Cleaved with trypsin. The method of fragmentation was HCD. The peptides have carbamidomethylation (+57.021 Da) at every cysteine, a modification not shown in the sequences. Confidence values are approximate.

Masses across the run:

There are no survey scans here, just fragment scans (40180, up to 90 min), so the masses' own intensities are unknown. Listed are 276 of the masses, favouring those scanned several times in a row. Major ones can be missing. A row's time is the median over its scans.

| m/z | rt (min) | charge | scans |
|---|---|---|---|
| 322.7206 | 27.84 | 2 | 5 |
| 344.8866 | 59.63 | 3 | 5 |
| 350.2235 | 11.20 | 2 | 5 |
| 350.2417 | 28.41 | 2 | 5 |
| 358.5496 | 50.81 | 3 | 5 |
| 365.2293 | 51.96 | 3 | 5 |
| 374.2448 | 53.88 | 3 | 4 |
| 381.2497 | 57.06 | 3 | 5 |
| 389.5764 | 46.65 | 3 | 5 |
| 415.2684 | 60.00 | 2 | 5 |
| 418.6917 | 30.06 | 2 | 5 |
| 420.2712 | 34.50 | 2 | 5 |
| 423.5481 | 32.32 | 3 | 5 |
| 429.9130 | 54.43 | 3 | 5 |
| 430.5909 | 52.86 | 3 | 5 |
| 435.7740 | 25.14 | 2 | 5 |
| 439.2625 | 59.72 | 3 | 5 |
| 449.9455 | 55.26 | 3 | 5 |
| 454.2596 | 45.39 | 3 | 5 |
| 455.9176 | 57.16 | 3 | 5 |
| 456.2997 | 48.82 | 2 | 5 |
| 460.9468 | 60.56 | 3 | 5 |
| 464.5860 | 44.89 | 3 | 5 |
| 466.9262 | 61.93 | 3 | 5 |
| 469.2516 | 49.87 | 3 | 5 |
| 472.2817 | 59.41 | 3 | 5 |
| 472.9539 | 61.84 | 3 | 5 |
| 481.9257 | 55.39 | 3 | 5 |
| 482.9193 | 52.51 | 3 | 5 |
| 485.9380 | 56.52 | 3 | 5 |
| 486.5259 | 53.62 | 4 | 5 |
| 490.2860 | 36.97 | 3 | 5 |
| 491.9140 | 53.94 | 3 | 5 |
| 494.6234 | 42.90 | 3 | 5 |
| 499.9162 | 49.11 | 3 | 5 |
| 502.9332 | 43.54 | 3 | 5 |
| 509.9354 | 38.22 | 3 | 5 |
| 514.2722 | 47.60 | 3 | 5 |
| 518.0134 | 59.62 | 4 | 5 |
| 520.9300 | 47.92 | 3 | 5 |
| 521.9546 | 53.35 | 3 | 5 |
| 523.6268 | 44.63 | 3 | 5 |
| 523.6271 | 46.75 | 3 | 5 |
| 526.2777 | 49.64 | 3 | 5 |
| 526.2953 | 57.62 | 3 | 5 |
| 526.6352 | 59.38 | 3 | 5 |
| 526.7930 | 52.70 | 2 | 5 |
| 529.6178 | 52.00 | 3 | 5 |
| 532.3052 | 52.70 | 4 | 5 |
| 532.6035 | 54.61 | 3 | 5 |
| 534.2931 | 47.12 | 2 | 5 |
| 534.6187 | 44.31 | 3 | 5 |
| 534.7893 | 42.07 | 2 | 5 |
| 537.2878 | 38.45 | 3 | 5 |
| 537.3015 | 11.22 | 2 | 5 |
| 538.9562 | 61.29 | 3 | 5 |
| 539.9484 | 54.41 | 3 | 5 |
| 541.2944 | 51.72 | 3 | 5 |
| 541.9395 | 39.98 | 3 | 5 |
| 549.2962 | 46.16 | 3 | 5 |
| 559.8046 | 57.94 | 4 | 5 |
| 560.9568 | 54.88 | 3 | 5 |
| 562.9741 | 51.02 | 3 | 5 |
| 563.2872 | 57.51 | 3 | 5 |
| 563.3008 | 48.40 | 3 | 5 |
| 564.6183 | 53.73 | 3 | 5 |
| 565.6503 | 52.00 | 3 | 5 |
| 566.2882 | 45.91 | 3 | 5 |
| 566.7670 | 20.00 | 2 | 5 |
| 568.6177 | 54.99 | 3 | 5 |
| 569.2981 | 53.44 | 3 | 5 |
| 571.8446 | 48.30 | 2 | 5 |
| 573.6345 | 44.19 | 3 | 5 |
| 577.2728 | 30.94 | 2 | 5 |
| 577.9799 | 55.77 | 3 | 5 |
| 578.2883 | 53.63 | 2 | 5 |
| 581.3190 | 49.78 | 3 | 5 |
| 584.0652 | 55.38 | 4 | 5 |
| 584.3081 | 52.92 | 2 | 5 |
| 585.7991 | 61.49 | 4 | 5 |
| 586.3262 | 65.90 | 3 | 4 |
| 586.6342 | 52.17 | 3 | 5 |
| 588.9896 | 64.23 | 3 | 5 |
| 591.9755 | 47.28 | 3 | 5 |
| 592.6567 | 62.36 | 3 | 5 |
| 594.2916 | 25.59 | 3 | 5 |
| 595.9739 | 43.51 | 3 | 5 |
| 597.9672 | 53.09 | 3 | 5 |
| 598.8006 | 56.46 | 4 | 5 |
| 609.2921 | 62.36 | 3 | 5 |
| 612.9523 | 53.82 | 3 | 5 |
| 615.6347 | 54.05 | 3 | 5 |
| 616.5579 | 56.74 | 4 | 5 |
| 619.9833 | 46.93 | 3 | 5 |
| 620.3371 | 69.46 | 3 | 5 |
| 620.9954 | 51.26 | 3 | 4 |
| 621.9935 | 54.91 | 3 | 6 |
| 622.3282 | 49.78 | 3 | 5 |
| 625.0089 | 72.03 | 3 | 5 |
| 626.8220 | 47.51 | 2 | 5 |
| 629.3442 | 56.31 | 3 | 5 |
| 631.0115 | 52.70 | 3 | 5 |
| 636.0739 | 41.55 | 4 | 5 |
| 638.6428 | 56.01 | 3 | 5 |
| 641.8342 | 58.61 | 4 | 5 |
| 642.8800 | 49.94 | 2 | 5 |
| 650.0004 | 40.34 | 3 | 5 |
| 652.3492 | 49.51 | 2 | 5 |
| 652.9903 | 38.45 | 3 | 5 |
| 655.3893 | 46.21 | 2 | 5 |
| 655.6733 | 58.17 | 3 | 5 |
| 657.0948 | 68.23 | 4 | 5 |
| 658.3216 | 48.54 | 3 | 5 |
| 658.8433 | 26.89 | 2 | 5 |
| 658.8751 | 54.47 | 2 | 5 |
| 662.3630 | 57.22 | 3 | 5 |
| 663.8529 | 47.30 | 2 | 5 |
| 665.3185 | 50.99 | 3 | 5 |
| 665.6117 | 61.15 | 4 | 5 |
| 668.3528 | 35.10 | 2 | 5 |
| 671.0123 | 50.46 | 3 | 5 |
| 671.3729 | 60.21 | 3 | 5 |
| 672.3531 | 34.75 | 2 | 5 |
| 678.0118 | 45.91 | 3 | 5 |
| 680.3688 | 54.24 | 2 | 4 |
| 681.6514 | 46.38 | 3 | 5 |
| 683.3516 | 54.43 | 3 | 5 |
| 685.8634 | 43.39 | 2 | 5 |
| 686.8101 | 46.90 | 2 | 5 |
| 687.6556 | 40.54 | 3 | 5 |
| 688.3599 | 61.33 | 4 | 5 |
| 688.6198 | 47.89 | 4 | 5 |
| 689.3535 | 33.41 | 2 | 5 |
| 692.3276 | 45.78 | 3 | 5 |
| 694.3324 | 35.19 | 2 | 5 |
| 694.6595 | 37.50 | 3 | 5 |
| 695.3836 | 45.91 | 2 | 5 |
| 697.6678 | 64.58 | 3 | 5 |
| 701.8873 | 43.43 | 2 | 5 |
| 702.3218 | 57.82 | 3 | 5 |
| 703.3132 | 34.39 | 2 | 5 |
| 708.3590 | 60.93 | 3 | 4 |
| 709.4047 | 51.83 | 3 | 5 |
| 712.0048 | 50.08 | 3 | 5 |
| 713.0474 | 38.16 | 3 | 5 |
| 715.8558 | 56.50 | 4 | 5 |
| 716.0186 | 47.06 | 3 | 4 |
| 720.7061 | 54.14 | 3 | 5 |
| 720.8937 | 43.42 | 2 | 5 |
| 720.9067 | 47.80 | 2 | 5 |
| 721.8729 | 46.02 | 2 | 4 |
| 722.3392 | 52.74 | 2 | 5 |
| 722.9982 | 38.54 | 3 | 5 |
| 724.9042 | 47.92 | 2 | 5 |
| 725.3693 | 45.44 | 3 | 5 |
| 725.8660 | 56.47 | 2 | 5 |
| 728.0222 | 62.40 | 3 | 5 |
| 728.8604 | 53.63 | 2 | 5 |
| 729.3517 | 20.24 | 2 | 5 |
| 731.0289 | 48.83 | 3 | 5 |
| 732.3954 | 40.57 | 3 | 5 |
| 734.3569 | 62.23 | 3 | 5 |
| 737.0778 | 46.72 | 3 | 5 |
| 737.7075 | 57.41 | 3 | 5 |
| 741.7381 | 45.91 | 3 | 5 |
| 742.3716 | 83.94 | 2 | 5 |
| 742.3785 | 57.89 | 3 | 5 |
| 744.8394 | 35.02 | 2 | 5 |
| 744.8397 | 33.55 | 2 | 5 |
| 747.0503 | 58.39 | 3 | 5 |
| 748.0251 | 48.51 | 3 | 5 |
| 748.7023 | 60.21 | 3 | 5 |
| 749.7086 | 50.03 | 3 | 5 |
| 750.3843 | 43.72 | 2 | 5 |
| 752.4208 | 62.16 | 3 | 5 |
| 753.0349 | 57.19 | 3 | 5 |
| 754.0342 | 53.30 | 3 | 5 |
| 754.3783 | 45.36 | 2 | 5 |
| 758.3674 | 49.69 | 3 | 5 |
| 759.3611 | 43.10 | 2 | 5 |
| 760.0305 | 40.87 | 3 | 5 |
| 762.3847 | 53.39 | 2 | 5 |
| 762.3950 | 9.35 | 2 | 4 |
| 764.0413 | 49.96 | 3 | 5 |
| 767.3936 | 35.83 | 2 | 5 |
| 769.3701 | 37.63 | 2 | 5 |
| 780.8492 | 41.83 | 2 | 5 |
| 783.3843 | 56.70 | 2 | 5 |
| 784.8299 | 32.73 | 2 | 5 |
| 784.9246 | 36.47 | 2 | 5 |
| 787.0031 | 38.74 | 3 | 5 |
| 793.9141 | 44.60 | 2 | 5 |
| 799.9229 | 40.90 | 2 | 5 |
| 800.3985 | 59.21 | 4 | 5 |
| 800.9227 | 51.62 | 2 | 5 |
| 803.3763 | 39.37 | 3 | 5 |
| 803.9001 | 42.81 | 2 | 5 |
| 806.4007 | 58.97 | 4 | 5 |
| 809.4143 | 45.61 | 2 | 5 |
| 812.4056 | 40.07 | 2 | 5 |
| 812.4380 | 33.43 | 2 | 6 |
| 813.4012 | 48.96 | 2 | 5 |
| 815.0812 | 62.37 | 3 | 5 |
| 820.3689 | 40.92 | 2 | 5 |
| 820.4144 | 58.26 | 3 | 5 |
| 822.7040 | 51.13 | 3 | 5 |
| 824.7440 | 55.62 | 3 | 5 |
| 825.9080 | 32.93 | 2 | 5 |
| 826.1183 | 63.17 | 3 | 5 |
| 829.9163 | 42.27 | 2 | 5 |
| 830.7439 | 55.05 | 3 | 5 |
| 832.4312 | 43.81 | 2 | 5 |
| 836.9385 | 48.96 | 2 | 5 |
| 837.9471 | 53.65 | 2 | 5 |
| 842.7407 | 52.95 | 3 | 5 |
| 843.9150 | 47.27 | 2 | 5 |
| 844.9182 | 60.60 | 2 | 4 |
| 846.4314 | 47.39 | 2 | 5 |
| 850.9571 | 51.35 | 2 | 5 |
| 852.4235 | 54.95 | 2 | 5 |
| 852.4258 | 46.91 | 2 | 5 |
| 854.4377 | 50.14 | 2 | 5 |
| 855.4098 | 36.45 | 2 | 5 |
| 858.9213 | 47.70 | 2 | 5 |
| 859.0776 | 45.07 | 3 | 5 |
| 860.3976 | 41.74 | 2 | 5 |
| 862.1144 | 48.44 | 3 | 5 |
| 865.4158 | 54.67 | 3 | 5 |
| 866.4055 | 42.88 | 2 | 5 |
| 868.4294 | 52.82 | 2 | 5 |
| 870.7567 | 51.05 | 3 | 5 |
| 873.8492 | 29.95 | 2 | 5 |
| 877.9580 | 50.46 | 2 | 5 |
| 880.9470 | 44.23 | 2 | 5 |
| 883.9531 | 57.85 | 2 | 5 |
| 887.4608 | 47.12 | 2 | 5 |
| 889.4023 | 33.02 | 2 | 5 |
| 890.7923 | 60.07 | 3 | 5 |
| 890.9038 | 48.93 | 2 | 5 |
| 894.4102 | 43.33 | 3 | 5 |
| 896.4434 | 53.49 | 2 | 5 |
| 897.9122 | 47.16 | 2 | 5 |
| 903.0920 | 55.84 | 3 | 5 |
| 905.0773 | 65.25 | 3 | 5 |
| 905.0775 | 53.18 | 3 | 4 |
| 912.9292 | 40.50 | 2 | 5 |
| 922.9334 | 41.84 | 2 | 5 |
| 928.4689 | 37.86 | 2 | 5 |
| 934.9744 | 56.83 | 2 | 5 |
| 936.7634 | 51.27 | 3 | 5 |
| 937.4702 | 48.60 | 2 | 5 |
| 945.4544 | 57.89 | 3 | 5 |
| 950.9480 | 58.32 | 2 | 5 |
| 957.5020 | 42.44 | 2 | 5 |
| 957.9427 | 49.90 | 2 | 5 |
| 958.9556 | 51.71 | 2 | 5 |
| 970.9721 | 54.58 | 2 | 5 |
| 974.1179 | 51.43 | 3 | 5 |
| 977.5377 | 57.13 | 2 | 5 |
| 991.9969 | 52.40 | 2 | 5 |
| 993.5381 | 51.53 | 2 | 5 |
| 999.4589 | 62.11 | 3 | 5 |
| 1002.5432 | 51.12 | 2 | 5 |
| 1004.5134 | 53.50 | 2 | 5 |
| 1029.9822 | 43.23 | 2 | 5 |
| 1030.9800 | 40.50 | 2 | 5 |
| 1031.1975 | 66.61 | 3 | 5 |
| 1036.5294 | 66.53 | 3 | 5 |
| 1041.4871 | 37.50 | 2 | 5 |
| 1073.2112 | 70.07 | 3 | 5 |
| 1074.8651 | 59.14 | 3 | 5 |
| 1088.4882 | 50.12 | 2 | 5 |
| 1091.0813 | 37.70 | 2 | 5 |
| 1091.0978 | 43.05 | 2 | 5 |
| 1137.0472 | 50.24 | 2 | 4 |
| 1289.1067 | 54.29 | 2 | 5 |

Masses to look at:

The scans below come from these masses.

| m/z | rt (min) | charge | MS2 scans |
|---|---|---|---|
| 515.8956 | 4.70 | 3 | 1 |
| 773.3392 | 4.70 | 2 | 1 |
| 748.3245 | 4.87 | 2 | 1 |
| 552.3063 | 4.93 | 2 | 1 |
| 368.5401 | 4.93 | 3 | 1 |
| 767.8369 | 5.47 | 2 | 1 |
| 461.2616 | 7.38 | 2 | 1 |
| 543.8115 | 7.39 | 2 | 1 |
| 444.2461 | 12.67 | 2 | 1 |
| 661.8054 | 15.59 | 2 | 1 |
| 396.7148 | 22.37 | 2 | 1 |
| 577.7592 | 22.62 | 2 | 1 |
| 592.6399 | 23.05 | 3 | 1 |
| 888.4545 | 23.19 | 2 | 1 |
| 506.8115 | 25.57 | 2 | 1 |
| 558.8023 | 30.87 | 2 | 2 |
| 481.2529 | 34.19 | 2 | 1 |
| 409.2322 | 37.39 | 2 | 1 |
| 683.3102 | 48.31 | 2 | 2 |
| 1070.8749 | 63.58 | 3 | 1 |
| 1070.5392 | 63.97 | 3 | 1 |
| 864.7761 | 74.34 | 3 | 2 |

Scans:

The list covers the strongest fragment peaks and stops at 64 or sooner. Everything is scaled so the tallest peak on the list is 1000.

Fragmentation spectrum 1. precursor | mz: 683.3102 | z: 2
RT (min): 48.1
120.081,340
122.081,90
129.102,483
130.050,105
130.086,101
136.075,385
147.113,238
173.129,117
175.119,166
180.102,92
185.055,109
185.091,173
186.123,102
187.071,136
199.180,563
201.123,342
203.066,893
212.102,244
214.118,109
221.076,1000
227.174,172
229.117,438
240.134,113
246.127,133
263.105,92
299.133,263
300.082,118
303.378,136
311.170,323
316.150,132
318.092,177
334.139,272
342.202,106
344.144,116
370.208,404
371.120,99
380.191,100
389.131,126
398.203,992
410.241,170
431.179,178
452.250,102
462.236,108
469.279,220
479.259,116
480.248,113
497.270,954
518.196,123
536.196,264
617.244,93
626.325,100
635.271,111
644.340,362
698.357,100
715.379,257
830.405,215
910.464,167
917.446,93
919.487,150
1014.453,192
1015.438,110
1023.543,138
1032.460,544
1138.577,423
Peptide: SPNVVFADSDIDS - 99%
Explained peaks:
m/z 221.08: y2
m/z 185.09: b2
m/z 299.13: b3
m/z 398.20: b4
m/z 497.27: b5
m/z 644.34: b6
m/z 715.38: b7
m/z 830.41: b8
m/z 917.45: b9
m/z 1032.46: b10
m/z 203.07: y2-H2O
m/z 316.15: y3-H2O
m/z 431.18: y4-H2O
m/z 380.19: b4-H2O
m/z 479.26: b5-H2O
m/z 480.25: b5-NH3
m/z 626.33: b6-H2O
m/z 698.36: b7-NH3
m/z 1014.45: b10-H2O
m/z 1015.44: b10-NH3
m/z 370.21: a4
m/z 469.28: a5
m/z 186.12: int. NV-CO
m/z 187.07: int. AD
m/z 201.12: int. DI-CO
m/z 212.10: int. PN
m/z 214.12: int. NV
m/z 229.12: int. DI
m/z 300.08: int. DSD-H2O
m/z 311.17: int. PNV
m/z 318.09: int. DSD
m/z 334.14: int. FAD
m/z 344.14: int. DID
m/z 389.13: int. ADSD
m/z 410.24: int. PNVV
m/z 120.08: imm(F)

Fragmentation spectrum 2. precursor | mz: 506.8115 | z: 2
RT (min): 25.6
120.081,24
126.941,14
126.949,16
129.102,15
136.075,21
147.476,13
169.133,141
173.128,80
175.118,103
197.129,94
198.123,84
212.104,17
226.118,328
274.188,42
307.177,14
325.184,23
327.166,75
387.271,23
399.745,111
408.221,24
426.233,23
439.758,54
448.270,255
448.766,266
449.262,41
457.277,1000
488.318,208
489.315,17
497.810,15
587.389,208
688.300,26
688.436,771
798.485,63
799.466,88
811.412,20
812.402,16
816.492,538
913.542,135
Peptide: VPQTVTLVR - 99%
Explained peaks:
m/z 175.12: y1
m/z 274.19: y2
m/z 387.27: y3
m/z 488.32: y4
m/z 587.39: y5
m/z 688.44: y6
m/z 816.49: y7
m/z 913.54: y8
m/z 457.28: y8++
m/z 197.13: b2
m/z 325.18: b3
m/z 426.23: b4
m/z 798.49: y7-H2O
m/z 799.47: y7-NH3
m/z 399.75: y7-H2O++
m/z 448.27: y8-H2O++
m/z 448.77: y8-NH3++
m/z 307.18: b3-H2O
m/z 408.22: b4-H2O
m/z 169.13: a2
m/z 497.81: precursor-H2O++
m/z 198.12: int. PQ-CO
m/z 226.12: int. PQ
m/z 327.17: int. PQT

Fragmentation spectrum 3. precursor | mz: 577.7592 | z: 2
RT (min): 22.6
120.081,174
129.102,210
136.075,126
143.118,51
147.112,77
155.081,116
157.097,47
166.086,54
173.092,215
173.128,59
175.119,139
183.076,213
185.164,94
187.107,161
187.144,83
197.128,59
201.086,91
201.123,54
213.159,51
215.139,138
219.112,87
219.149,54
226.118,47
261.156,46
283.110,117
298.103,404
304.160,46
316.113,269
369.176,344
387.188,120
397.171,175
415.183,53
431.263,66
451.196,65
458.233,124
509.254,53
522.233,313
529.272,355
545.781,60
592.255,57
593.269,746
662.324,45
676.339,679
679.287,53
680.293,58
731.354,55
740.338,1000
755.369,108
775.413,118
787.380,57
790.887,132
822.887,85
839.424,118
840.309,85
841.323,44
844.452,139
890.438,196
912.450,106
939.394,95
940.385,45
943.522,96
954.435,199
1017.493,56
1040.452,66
Peptide: EADVFAAM(ox)ER - 99%
Explained peaks:
m/z 175.12: y1
m/z 304.16: y2
m/z 451.20: y3
m/z 522.23: y4
m/z 593.27: y5
m/z 740.34: y6
m/z 954.44: y8
m/z 201.09: b2
m/z 316.11: b3
m/z 415.18: b4
m/z 458.23: y4-CH4SO
m/z 529.27: y5-CH4SO
m/z 676.34: y6-CH4SO
m/z 775.41: y7-CH4SO
m/z 890.44: y8-CH4SO
m/z 183.08: b2-H2O
m/z 298.10: b3-H2O
m/z 397.17: b4-H2O
m/z 173.09: a2
m/z 387.19: a4
m/z 219.11: int. FA
m/z 120.08: imm(F)

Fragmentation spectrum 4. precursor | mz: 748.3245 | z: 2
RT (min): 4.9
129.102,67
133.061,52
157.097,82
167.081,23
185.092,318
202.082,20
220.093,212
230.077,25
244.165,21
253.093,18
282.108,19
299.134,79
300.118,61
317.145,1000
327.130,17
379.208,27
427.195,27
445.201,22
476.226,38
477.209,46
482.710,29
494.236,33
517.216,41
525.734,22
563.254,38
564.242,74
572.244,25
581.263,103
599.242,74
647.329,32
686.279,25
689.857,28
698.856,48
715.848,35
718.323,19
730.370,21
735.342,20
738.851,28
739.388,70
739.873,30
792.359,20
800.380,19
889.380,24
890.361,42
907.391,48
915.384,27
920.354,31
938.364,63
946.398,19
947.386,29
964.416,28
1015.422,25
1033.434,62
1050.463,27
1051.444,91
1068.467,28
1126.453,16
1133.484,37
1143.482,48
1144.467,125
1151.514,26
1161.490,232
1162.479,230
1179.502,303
Peptide: QIHDSPGGDGSQPSN - 99%
Explained peaks:
m/z 133.06: y1
m/z 220.09: y2
m/z 317.15: y3
m/z 445.20: y4
m/z 915.38: y10
m/z 379.21: b3
m/z 494.24: b4
m/z 581.26: b5
m/z 735.34: b7
m/z 792.36: b8
m/z 907.39: b9
m/z 964.42: b10
m/z 482.71: b10++
m/z 1051.44: b11
m/z 1179.50: b12
m/z 202.08: y2-H2O
m/z 299.13: y3-H2O
m/z 300.12: y3-NH3
m/z 427.20: y4-H2O
m/z 686.28: y7-H2O
m/z 476.23: b4-H2O
m/z 477.21: b4-NH3
m/z 563.25: b5-H2O
m/z 564.24: b5-NH3
m/z 718.32: b7-NH3
m/z 889.38: b9-H2O
m/z 890.36: b9-NH3
m/z 946.40: b10-H2O
m/z 947.39: b10-NH3
m/z 1033.43: b11-H2O
m/z 517.22: b11-H2O++
m/z 1161.49: b12-H2O
m/z 1162.48: b12-NH3
m/z 1151.51: a12
m/z 157.10: int. SP-CO
m/z 167.08: int. SP-H2O
m/z 185.09: int. SP
m/z 230.08: int. GGD
m/z 253.09: int. HD
m/z 327.13: int. PGGD

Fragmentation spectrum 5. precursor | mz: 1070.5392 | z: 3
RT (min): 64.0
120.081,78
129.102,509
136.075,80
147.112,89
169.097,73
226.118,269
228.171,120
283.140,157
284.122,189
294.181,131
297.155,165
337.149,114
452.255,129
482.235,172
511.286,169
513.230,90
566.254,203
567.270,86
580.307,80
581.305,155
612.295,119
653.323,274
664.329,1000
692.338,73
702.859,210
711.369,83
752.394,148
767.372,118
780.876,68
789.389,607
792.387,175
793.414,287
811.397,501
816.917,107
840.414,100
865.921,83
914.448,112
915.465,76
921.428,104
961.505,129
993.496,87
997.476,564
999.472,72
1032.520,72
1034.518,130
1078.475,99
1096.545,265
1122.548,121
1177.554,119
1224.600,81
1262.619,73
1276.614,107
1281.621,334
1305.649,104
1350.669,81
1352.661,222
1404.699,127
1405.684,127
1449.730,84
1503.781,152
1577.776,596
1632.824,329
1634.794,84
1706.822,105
Peptide: KVPADPANPASQEVVEPQAGQVWFPDSAFK - 99%
Explained peaks:
m/z 147.11: y1
m/z 294.18: y2
m/z 452.26: y4
m/z 567.27: y5
m/z 664.33: y6
m/z 811.40: y7
m/z 997.48: y8
m/z 1096.55: y9
m/z 1224.60: y10
m/z 1281.62: y11
m/z 1352.66: y12
m/z 1577.78: y14
m/z 789.39: y14++
m/z 1706.82: y15
m/z 228.17: b2
m/z 511.29: b5
m/z 793.41: b8
m/z 961.51: b10
m/z 1305.65: b13
m/z 653.32: b13++
m/z 1404.70: b14
m/z 702.86: b14++
m/z 1503.78: b15
m/z 752.39: b15++
m/z 1632.82: b16
m/z 816.92: b16++
m/z 993.50: b20++
m/z 129.10: y1-H2O
m/z 780.88: y14-NH3++
m/z 169.10: int. PA
m/z 226.12: int. PQ
m/z 283.14: int. PAN
m/z 284.12: int. PAD
m/z 297.16: int. PQA
m/z 482.24: int. PQAGQ
m/z 513.23: int. PASQE
m/z 566.25: int. PADPAN
m/z 581.31: int. PQAGQV
m/z 612.30: int. PASQEV
m/z 120.08: imm(F)

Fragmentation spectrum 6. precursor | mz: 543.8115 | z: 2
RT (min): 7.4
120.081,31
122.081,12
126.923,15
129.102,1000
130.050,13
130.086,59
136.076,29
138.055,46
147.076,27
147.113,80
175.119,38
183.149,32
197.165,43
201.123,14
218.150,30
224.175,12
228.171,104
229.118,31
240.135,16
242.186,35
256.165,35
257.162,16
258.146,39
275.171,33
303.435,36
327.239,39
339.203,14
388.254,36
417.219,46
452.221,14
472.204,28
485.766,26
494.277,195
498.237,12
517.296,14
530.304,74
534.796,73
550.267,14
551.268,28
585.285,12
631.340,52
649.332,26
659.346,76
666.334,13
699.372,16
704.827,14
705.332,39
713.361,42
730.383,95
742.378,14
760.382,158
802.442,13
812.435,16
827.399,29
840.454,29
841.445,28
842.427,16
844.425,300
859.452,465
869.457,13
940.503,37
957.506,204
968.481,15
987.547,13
Peptide: VKVENELQK - 99%
Explained peaks:
m/z 147.11: y1
m/z 275.17: y2
m/z 388.25: y3
m/z 517.30: y4
m/z 631.34: y5
m/z 760.38: y6
m/z 859.45: y7
m/z 987.55: y8
m/z 494.28: y8++
m/z 228.17: b2
m/z 327.24: b3
m/z 699.37: b6
m/z 940.50: b8
m/z 129.10: y1-H2O
m/z 130.09: y1-NH3
m/z 257.16: y2-H2O
m/z 258.15: y2-NH3
m/z 742.38: y6-H2O
m/z 841.45: y7-H2O
m/z 842.43: y7-NH3
m/z 485.77: y8-NH3++
m/z 472.20: int. VENE

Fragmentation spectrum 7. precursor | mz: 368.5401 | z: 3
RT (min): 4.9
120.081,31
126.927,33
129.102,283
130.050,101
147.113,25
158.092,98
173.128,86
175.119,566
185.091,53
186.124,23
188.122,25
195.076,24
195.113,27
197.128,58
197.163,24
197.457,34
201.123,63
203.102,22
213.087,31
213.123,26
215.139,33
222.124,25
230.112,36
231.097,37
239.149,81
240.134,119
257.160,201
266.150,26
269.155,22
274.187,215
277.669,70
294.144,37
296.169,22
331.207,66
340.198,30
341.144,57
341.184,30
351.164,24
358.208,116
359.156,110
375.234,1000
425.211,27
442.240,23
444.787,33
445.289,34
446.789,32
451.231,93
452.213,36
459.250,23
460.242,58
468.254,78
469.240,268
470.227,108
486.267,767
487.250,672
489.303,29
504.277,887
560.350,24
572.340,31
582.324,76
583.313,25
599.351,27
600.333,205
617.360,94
Peptide: KQTEIETVR - 99%
Explained peaks:
m/z 175.12: y1
m/z 274.19: y2
m/z 375.23: y3
m/z 188.12: y3++
m/z 504.28: y4
m/z 617.36: y5
m/z 257.16: b2
m/z 358.21: b3
m/z 487.25: b4
m/z 600.33: b5
m/z 158.09: y1-NH3
m/z 486.27: y4-H2O
m/z 599.35: y5-H2O
m/z 239.15: b2-H2O
m/z 240.13: b2-NH3
m/z 120.08: b2-H2O++
m/z 340.20: b3-H2O
m/z 341.18: b3-NH3
m/z 469.24: b4-H2O
m/z 470.23: b4-NH3
m/z 582.32: b5-H2O
m/z 583.31: b5-NH3
m/z 572.34: a5
m/z 173.13: int. TV-CO
m/z 201.12: int. TV
m/z 203.10: int. TE-CO
m/z 213.09: int. TE-H2O
m/z 230.11: int. QT
m/z 231.10: int. TE
m/z 341.14: int. QTE-H2O
m/z 359.16: int. QTE

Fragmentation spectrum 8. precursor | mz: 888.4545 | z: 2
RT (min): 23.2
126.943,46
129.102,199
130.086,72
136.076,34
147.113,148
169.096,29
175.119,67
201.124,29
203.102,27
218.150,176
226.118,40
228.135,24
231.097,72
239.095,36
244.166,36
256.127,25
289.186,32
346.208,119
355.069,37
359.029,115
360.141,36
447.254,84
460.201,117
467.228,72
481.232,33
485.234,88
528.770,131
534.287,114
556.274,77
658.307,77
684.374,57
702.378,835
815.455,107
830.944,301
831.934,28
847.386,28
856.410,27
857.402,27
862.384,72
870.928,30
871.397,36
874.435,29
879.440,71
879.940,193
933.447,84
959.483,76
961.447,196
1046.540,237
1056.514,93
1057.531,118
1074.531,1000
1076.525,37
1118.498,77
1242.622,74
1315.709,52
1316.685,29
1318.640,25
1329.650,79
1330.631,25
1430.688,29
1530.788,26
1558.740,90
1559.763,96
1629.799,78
Peptide: DGRGAYQNVIPASTGAAK - 99%
Explained peaks:
m/z 147.11: y1
m/z 218.15: y2
m/z 289.19: y3
m/z 346.21: y4
m/z 447.25: y5
m/z 534.29: y6
m/z 702.38: y8
m/z 815.46: y9
m/z 830.94: y17++
m/z 862.38: b8
m/z 961.45: b9
m/z 481.23: b9++
m/z 1074.53: b10
m/z 1242.62: b12
m/z 1329.65: b13
m/z 1430.69: b14
m/z 1629.80: b17
m/z 129.10: y1-H2O
m/z 130.09: y1-NH3
m/z 201.12: y2-NH3
m/z 1056.51: b10-H2O
m/z 528.77: b10-H2O++
m/z 933.45: a9
m/z 1046.54: a10
m/z 879.44: precursor-H2O++
m/z 879.94: precursor-NH3++
m/z 169.10: int. PA
m/z 256.13: int. PAS
m/z 485.23: int. PASTGA
m/z 136.08: imm(Y)

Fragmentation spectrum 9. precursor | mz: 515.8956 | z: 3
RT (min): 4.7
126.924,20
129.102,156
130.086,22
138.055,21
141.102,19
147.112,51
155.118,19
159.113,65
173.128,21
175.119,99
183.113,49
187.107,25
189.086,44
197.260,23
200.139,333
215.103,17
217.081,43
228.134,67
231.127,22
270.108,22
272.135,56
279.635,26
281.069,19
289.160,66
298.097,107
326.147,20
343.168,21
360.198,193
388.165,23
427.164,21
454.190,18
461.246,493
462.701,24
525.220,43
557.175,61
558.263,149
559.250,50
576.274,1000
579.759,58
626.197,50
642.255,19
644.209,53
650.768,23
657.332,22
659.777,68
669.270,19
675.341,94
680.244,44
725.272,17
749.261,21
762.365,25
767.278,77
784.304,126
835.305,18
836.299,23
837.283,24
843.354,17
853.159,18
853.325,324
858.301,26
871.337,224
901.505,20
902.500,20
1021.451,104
Peptide: NICHGSDSVDTANR - 99%
Explained peaks:
m/z 175.12: y1
m/z 289.16: y2
m/z 360.20: y3
m/z 461.25: y4
m/z 231.13: y4++
m/z 576.27: y5
m/z 675.34: y6
m/z 762.37: y7
m/z 1021.45: y10
m/z 579.76: y11++
m/z 659.78: y12++
m/z 228.13: b2
m/z 388.17: b3
m/z 525.22: b4
m/z 669.27: b6
m/z 784.30: b7
m/z 871.34: b8
m/z 272.14: y2-NH3
m/z 343.17: y3-NH3
m/z 558.26: y5-H2O
m/z 559.25: y5-NH3
m/z 279.64: y5-H2O++
m/z 657.33: y6-H2O
m/z 650.77: y12-H2O++
m/z 767.28: b7-NH3
m/z 853.33: b8-H2O
m/z 427.16: b8-H2O++
m/z 200.14: a2
m/z 159.11: int. SV-CO
m/z 187.11: int. SV
m/z 189.09: int. DT-CO
m/z 215.10: int. VD
m/z 217.08: int. DT
m/z 298.10: int. CH

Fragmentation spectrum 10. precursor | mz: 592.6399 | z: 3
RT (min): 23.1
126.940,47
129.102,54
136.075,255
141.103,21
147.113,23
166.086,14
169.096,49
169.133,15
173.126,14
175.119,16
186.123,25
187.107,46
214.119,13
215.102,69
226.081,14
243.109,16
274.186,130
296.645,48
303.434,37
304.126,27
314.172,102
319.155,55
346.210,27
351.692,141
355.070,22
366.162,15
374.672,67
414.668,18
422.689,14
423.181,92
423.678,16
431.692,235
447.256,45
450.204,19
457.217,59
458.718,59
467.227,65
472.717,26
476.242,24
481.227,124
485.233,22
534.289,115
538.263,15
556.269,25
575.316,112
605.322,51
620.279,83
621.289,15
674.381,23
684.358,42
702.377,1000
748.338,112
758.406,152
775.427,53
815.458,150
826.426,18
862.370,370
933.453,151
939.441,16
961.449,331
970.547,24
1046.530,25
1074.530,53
Same neutral mass as scan 8, in a different charge state and at about the same time. The peaks in common include scan 8's b9++, b10, y1, y4, y5, y6, y8 and y9.
Peptide: DGRGAYQNVIPASTGAAK - 99%
Explained peaks:
m/z 147.11: y1
m/z 346.21: y4
m/z 447.26: y5
m/z 534.29: y6
m/z 605.32: y7
m/z 702.38: y8
m/z 351.69: y8++
m/z 815.46: y9
m/z 457.22: b5
m/z 620.28: b6
m/z 748.34: b7
m/z 374.67: b7++
m/z 862.37: b8
m/z 431.69: b8++
m/z 961.45: b9
m/z 481.23: b9++
m/z 1074.53: b10
m/z 129.10: y1-H2O
m/z 684.36: y8-H2O
m/z 366.16: b7-NH3++
m/z 422.69: b8-H2O++
m/z 423.18: b8-NH3++
m/z 472.72: b9-NH3++
m/z 933.45: a9
m/z 1046.53: a10
m/z 141.10: int. PA-CO
m/z 169.10: int. PA
m/z 186.12: int. NV-CO
m/z 214.12: int. NV
m/z 243.11: int. QN
m/z 485.23: int. PASTGA
m/z 136.08: imm(Y)

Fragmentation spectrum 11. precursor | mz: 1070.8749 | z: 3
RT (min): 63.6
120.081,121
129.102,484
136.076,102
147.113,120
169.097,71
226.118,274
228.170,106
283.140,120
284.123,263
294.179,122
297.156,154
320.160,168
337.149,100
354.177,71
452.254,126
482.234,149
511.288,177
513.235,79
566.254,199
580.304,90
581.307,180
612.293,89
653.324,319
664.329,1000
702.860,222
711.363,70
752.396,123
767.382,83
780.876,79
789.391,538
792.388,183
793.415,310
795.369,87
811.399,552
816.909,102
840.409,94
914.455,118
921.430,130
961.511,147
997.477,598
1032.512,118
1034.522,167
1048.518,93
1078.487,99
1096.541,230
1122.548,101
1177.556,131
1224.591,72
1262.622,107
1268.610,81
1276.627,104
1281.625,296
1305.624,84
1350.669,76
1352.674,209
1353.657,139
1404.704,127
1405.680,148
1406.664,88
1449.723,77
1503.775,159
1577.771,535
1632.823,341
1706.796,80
Peptide: KVPADPANPASQEVVEPQAGQVWFPDSAFK picked at isotope +1 - 99%
Explained peaks:
m/z 147.11: y1
m/z 294.18: y2
m/z 452.25: y4
m/z 664.33: y6
m/z 811.40: y7
m/z 997.48: y8
m/z 1096.54: y9
m/z 1224.59: y10
m/z 1281.63: y11
m/z 1352.67: y12
m/z 1577.77: y14
m/z 789.39: y14++
m/z 1706.80: y15
m/z 228.17: b2
m/z 511.29: b5
m/z 793.42: b8
m/z 961.51: b10
m/z 1305.62: b13
m/z 653.32: b13++
m/z 1404.70: b14
m/z 702.86: b14++
m/z 1503.78: b15
m/z 752.40: b15++
m/z 1632.82: b16
m/z 816.91: b16++
m/z 129.10: y1-H2O
m/z 780.88: y14-NH3++
m/z 1048.52: b21-H2O++
m/z 1449.72: b28-H2O++
m/z 169.10: int. PA
m/z 226.12: int. PQ
m/z 283.14: int. PAN
m/z 284.12: int. PAD
m/z 297.16: int. PQA
m/z 354.18: int. ANPA
m/z 482.23: int. PQAGQ
m/z 566.25: int. PADPAN
m/z 581.31: int. PQAGQV
m/z 120.08: imm(F)

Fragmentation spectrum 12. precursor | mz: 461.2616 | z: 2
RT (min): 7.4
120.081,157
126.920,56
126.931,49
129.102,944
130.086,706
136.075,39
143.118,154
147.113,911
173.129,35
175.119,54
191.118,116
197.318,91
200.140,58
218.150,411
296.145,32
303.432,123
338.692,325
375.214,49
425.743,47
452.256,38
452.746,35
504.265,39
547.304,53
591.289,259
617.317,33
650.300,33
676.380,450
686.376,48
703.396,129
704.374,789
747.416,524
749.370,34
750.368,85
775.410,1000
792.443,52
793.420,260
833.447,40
Peptide: AFRESLAK - 98%
Explained peaks:
m/z 147.11: y1
m/z 218.15: y2
m/z 547.30: y5
m/z 425.74: y7++
m/z 375.21: b3
m/z 591.29: b5
m/z 296.15: b5++
m/z 704.37: b6
m/z 775.41: b7
m/z 129.10: y1-H2O
m/z 130.09: y1-NH3
m/z 200.14: y2-H2O
m/z 833.45: y7-NH3
m/z 191.12: a2
m/z 676.38: a6
m/z 747.42: a7
m/z 452.26: precursor-H2O++
m/z 452.75: precursor-NH3++
m/z 120.08: imm(F)

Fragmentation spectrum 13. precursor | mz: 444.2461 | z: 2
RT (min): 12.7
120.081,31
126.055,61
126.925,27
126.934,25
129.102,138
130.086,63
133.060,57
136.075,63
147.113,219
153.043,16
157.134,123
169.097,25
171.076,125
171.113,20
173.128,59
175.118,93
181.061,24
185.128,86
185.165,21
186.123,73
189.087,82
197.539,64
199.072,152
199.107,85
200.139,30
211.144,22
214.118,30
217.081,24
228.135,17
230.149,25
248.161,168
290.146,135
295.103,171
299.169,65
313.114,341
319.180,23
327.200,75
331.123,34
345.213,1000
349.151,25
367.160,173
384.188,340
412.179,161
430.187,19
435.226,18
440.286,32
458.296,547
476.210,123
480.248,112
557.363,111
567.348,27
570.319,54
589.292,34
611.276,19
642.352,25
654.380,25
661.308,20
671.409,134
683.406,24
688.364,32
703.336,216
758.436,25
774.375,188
Peptide: ESNVLPTK - 99%
Explained peaks:
m/z 147.11: y1
m/z 248.16: y2
m/z 345.21: y3
m/z 458.30: y4
m/z 557.36: y5
m/z 671.41: y6
m/z 758.44: y7
m/z 217.08: b2
m/z 331.12: b3
m/z 430.19: b4
m/z 129.10: y1-H2O
m/z 130.09: y1-NH3
m/z 230.15: y2-H2O
m/z 327.20: y3-H2O
m/z 440.29: y4-H2O
m/z 654.38: y6-NH3
m/z 199.07: b2-H2O
m/z 313.11: b3-H2O
m/z 412.18: b4-H2O
m/z 189.09: a2
m/z 171.11: int. PT-CO
m/z 186.12: int. NV-CO
m/z 199.11: int. PT
m/z 211.14: int. LP
m/z 214.12: int. NV

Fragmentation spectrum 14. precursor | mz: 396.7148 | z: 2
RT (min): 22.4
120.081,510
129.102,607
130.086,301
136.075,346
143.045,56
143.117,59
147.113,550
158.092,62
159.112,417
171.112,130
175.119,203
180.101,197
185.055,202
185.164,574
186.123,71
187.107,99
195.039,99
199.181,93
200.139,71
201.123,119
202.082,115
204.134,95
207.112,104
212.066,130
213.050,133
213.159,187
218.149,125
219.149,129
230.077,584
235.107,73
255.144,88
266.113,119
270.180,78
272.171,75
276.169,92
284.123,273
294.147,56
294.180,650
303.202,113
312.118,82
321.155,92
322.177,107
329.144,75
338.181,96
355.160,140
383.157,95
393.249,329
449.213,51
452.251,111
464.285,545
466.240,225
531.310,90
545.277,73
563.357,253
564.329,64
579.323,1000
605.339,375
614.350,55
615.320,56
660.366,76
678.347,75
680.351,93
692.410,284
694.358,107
Peptide: DNVAVFK - 99%
Explained peaks:
m/z 147.11: y1
m/z 294.18: y2
m/z 393.25: y3
m/z 464.29: y4
m/z 563.36: y5
m/z 230.08: b2
m/z 329.14: b3
m/z 129.10: y1-H2O
m/z 130.09: y1-NH3
m/z 276.17: y2-H2O
m/z 660.37: y6-NH3
m/z 212.07: b2-H2O
m/z 213.05: b2-NH3
m/z 312.12: b3-NH3
m/z 383.16: b4-NH3
m/z 202.08: a2
m/z 270.18: int. VAV
m/z 120.08: imm(F)

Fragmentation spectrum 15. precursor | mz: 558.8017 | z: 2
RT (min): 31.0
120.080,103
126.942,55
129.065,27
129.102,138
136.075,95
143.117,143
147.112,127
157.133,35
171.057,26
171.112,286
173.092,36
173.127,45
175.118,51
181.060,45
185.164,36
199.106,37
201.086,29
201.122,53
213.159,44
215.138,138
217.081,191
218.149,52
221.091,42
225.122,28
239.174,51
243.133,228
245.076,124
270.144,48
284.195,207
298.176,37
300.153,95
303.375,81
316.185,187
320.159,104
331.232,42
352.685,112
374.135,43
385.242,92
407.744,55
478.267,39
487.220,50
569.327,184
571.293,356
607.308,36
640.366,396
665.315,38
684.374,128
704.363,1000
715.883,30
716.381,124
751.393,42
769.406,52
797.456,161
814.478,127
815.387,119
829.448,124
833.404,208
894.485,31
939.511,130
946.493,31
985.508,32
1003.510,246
Peptide: LGLEPEM(ox)IAK - 99%
Explained peaks:
m/z 147.11: y1
m/z 218.15: y2
m/z 331.23: y3
m/z 478.27: y4
m/z 607.31: y5
m/z 704.36: y6
m/z 352.69: y6++
m/z 833.40: y7
m/z 946.49: y8
m/z 1003.51: y9
m/z 171.11: b2
m/z 284.20: b3
m/z 129.10: y1-H2O
m/z 201.12: y2-NH3
m/z 640.37: y6-CH4SO
m/z 769.41: y7-CH4SO
m/z 815.39: y7-H2O
m/z 939.51: y9-CH4SO
m/z 143.12: a2
m/z 300.15: int. GLE
m/z 374.14: int. PEM(ox)
m/z 487.22: int. PEM(ox)I

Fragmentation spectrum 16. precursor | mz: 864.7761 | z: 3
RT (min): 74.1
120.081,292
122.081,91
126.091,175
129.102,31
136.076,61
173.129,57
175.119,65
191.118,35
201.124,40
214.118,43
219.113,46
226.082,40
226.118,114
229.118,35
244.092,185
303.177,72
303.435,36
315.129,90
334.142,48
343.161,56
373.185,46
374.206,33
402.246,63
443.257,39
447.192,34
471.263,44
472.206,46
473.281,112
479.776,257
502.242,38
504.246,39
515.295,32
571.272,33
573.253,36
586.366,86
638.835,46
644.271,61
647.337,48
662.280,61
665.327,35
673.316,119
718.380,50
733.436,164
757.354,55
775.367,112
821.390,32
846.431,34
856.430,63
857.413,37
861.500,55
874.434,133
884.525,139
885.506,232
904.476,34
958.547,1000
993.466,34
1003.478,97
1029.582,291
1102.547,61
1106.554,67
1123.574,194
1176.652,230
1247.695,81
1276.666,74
Peptide: SLQDM(ox)ALVEVNEAFAPQFLAVQR - 99%
Explained peaks:
m/z 175.12: y1
m/z 303.18: y2
m/z 402.25: y3
m/z 473.28: y4
m/z 586.37: y5
m/z 733.44: y6
m/z 861.50: y7
m/z 958.55: y8
m/z 479.78: y8++
m/z 1029.58: y9
m/z 515.30: y9++
m/z 1176.65: y10
m/z 1247.70: y11
m/z 201.12: b2
m/z 662.28: b6
m/z 775.37: b7
m/z 874.43: b8
m/z 1003.48: b9
m/z 1102.55: b10
m/z 471.26: y8-NH3++
m/z 1123.57: y20-H2O++
m/z 644.27: b6-H2O
m/z 757.35: b7-H2O
m/z 856.43: b8-H2O
m/z 857.41: b8-NH3
m/z 173.13: a2
m/z 191.12: int. AF-CO
m/z 214.12: int. VN
m/z 219.11: int. AF
m/z 226.12: int. PQ
m/z 229.12: int. VE
m/z 244.09: int. QD
m/z 315.13: int. NEA
m/z 343.16: int. EVN
m/z 373.19: int. PQF
m/z 447.19: int. DM(ox)AL
m/z 472.21: int. EVNE
m/z 120.08: imm(F)

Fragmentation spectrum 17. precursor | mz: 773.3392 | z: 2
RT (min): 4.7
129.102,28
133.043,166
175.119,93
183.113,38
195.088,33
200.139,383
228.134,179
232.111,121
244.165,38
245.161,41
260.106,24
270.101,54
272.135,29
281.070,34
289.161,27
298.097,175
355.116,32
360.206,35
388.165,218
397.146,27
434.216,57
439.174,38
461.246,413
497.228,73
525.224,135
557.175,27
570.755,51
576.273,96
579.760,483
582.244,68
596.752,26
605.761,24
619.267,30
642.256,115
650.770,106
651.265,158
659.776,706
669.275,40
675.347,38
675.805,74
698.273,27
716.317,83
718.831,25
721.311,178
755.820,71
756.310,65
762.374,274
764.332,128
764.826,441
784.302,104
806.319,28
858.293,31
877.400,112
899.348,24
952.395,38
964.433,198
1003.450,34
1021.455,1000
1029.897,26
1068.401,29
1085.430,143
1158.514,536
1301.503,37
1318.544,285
The same neutral mass as scan 9, in a different charge state and at about the same time. Shared peaks include that scan's y2, y4, y5, y6, y7, y10, y11++ and y12++.
Peptide: NICHGSDSVDTANR - 99%
Explained peaks:
m/z 175.12: y1
m/z 289.16: y2
m/z 461.25: y4
m/z 576.27: y5
m/z 675.35: y6
m/z 762.37: y7
m/z 877.40: y8
m/z 964.43: y9
m/z 1021.46: y10
m/z 1158.51: y11
m/z 579.76: y11++
m/z 1318.54: y12
m/z 659.78: y12++
m/z 716.32: y13++
m/z 228.13: b2
m/z 388.17: b3
m/z 525.22: b4
m/z 582.24: b5
m/z 669.28: b6
m/z 784.30: b7
m/z 1085.43: b10
m/z 272.14: y2-NH3
m/z 1003.45: y10-H2O
m/z 570.76: y11-H2O++
m/z 650.77: y12-H2O++
m/z 651.27: b6-H2O
m/z 952.40: b9-H2O
m/z 1068.40: b10-NH3
m/z 200.14: a2
m/z 497.23: a4
m/z 756.31: a7
m/z 764.33: precursor-H2O++
m/z 764.83: precursor-NH3++
m/z 195.09: int. HG
m/z 270.10: int. CH-CO
m/z 298.10: int. CH
m/z 355.12: int. CHG
m/z 397.15: int. HGSD
m/z 133.04: imm(C(cam))

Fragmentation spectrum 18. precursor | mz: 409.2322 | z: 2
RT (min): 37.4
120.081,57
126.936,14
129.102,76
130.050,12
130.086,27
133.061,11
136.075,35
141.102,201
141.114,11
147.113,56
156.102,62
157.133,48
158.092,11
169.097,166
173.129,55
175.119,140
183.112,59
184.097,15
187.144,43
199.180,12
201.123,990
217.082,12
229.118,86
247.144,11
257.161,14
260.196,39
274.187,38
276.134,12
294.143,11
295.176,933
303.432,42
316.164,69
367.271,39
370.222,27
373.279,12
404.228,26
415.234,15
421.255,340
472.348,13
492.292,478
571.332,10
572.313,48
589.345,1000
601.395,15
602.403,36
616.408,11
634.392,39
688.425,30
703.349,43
Peptide: DIPAFVR - 90%
Explained peaks:
m/z 175.12: y1
m/z 274.19: y2
m/z 421.26: y3
m/z 492.29: y4
m/z 589.35: y5
m/z 295.18: y5++
m/z 229.12: b2
m/z 158.09: y1-NH3
m/z 257.16: y2-NH3
m/z 404.23: y3-NH3
m/z 572.31: y5-NH3
m/z 201.12: a2
m/z 141.10: int. PA-CO
m/z 169.10: int. PA
m/z 247.14: int. FV
m/z 316.16: int. PAF
m/z 415.23: int. PAFV
m/z 120.08: imm(F)

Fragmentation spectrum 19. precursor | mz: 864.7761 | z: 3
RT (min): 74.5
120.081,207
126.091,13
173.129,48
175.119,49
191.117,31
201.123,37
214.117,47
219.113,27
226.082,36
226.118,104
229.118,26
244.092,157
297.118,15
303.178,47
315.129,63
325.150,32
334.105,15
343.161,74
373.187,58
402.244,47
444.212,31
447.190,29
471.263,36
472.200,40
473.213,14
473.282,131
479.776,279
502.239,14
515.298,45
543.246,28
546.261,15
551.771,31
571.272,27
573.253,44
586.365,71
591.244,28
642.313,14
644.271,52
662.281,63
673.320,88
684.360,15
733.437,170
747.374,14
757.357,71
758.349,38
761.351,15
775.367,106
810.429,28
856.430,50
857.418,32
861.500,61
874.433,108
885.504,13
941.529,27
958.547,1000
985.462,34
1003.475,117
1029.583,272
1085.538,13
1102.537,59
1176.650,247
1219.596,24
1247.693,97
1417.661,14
The same precursor as scan 16 and at about the same time. Recurring here: scan 16's y6, y7, y8, y8++, y9, y9++, y10 and y11.
Peptide: SLQDM(ox)ALVEVNEAFAPQFLAVQR - 99%
Explained peaks:
m/z 175.12: y1
m/z 303.18: y2
m/z 402.24: y3
m/z 473.28: y4
m/z 586.37: y5
m/z 733.44: y6
m/z 861.50: y7
m/z 958.55: y8
m/z 479.78: y8++
m/z 1029.58: y9
m/z 515.30: y9++
m/z 1176.65: y10
m/z 1247.69: y11
m/z 201.12: b2
m/z 444.21: b4
m/z 591.24: b5
m/z 662.28: b6
m/z 775.37: b7
m/z 874.43: b8
m/z 1003.48: b9
m/z 1102.54: b10
m/z 941.53: y8-NH3
m/z 471.26: y8-NH3++
m/z 644.27: b6-H2O
m/z 757.36: b7-H2O
m/z 856.43: b8-H2O
m/z 985.46: b9-H2O
m/z 173.13: a2
m/z 747.37: a7
m/z 191.12: int. AF-CO
m/z 214.12: int. VN
m/z 219.11: int. AF
m/z 226.12: int. PQ
m/z 229.12: int. VE
m/z 244.09: int. QD
m/z 297.12: int. NEA-H2O
m/z 315.13: int. NEA
m/z 325.15: int. EVN-H2O
m/z 334.11: int. DM(ox)A
m/z 343.16: int. EVN
m/z 373.19: int. PQF
m/z 447.19: int. DM(ox)AL
m/z 472.20: int. EVNE
m/z 120.08: imm(F)

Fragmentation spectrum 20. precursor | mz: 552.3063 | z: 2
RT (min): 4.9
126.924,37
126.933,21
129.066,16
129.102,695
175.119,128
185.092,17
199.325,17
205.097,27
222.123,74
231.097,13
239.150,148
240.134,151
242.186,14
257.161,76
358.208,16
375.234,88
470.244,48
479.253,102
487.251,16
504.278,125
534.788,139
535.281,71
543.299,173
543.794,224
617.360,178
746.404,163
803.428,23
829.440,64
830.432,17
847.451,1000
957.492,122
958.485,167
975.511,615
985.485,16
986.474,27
Same neutral mass as scan 7, at another charge and at about the same time. Recurring here: scan 7's b2, b3, b4, y1, y3, y4 and y5.
Peptide: KQTEIETVR - 99%
Explained peaks:
m/z 175.12: y1
m/z 375.23: y3
m/z 504.28: y4
m/z 617.36: y5
m/z 746.40: y6
m/z 847.45: y7
m/z 975.51: y8
m/z 257.16: b2
m/z 358.21: b3
m/z 487.25: b4
m/z 830.43: b7
m/z 829.44: y7-H2O
m/z 957.49: y8-H2O
m/z 958.49: y8-NH3
m/z 479.25: y8-H2O++
m/z 239.15: b2-H2O
m/z 240.13: b2-NH3
m/z 543.30: precursor-H2O++
m/z 543.79: precursor-NH3++
m/z 231.10: int. TE

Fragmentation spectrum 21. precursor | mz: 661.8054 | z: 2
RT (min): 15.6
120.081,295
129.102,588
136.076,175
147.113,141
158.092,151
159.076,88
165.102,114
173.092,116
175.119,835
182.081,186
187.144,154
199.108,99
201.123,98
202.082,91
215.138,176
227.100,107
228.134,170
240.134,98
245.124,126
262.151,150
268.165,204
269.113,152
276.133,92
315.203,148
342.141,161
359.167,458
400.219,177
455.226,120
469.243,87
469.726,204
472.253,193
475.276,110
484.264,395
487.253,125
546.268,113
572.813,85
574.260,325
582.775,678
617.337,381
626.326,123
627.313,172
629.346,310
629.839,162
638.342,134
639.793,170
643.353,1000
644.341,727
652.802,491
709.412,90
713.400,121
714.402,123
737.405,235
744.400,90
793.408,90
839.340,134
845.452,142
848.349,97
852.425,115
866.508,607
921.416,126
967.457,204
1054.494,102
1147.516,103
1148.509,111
Peptide: NRVNPGVDDSSY - 85%
Explained peaks:
m/z 182.08: y1
m/z 269.11: y2
m/z 839.34: y8
m/z 484.26: b4
m/z 638.34: b6
m/z 737.41: b7
m/z 852.43: b8
m/z 967.46: b9
m/z 1054.49: b10
m/z 709.41: a7
m/z 652.80: precursor-H2O++
m/z 136.08: imm(Y)

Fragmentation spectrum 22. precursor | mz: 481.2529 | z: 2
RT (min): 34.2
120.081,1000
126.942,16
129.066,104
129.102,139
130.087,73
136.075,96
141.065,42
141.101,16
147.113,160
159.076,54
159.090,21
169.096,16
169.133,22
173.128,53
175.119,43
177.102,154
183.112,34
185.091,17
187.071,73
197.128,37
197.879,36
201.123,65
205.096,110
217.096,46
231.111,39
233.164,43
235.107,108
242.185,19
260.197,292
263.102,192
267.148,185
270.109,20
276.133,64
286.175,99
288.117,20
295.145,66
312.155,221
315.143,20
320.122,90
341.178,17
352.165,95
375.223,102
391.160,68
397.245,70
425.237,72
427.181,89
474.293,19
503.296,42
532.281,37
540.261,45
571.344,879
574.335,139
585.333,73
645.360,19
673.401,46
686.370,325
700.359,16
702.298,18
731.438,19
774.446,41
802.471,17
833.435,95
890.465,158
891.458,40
Peptide: AGFDPVDIK - 75%
Explained peaks:
m/z 147.11: y1
m/z 260.20: y2
m/z 375.22: y3
m/z 474.29: y4
m/z 571.34: y5
m/z 286.18: y5++
m/z 686.37: y6
m/z 833.44: y7
m/z 890.47: y8
m/z 129.07: b2
m/z 276.13: b3
m/z 391.16: b4
m/z 702.30: b7
m/z 129.10: y1-H2O
m/z 130.09: y1-NH3
m/z 242.19: y2-H2O
m/z 169.13: int. PV-CO
m/z 177.10: int. GF-CO
m/z 197.13: int. PV
m/z 205.10: int. GF
m/z 235.11: int. FD-CO
m/z 263.10: int. FD
m/z 312.16: int. DPV
m/z 320.12: int. GFD
m/z 425.24: int. PVDI
m/z 427.18: int. DPVD
m/z 120.08: imm(F)

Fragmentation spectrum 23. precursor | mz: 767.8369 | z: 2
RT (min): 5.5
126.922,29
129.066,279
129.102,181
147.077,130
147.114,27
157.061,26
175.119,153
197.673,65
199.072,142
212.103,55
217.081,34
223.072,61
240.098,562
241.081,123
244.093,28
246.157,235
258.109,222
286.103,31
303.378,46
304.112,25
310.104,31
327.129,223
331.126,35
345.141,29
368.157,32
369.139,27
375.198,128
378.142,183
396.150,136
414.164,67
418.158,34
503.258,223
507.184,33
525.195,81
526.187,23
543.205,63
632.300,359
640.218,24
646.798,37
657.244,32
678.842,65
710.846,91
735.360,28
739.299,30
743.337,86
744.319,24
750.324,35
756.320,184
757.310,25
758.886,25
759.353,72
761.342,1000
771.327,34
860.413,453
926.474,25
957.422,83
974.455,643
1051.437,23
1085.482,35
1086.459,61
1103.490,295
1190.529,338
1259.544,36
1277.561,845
Peptide: EQSSENVEEQEAR - 99%
Explained peaks:
m/z 175.12: y1
m/z 246.16: y2
m/z 375.20: y3
m/z 503.26: y4
m/z 632.30: y5
m/z 761.34: y6
m/z 860.41: y7
m/z 974.46: y8
m/z 1103.49: y9
m/z 1190.53: y10
m/z 1277.56: y11
m/z 258.11: b2
m/z 345.14: b3
m/z 743.34: y6-H2O
m/z 744.32: y6-NH3
m/z 957.42: y8-NH3
m/z 1085.48: y9-H2O
m/z 1259.54: y11-H2O
m/z 240.10: b2-H2O
m/z 241.08: b2-NH3
m/z 327.13: b3-H2O
m/z 414.16: b4-H2O
m/z 543.21: b5-H2O
m/z 657.24: b6-H2O
m/z 756.32: b7-H2O
m/z 199.07: int. SE-H2O
m/z 217.08: int. SE
m/z 244.09: int. EN
m/z 286.10: int. SSE-H2O
m/z 304.11: int. SSE
m/z 331.13: int. SEN
m/z 418.16: int. SSEN

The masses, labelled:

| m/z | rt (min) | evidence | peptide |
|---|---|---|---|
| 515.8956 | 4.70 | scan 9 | NICHGSDSVDTANR |
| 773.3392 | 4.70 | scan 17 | NICHGSDSVDTANR |
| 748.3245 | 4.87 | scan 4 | QIHDSPGGDGSQPSN |
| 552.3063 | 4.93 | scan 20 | KQTEIETVR |
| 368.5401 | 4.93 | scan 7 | KQTEIETVR |
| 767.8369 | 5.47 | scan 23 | EQSSENVEEQEAR |
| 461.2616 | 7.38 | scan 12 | AFRESLAK |
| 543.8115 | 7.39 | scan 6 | VKVENELQK |
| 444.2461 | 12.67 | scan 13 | ESNVLPTK |
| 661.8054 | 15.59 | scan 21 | NRVNPGVDDSSY |
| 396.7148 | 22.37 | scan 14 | DNVAVFK |
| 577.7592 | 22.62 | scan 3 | EADVFAAM(ox)ER |
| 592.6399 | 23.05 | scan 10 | DGRGAYQNVIPASTGAAK |
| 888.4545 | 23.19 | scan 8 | DGRGAYQNVIPASTGAAK |
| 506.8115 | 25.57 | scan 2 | VPQTVTLVR |
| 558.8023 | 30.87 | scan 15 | LGLEPEM(ox)IAK |
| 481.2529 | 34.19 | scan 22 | AGFDPVDIK (uncertain) |
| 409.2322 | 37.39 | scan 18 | DIPAFVR |
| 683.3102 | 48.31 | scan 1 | SPNVVFADSDIDS |
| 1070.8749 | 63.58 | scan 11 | KVPADPANPASQEVVEPQAGQVWFPDSAFK picked at isotope +1 |
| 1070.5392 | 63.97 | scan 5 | KVPADPANPASQEVVEPQAGQVWFPDSAFK |
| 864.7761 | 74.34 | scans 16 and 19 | SLQDM(ox)ALVEVNEAFAPQFLAVQR |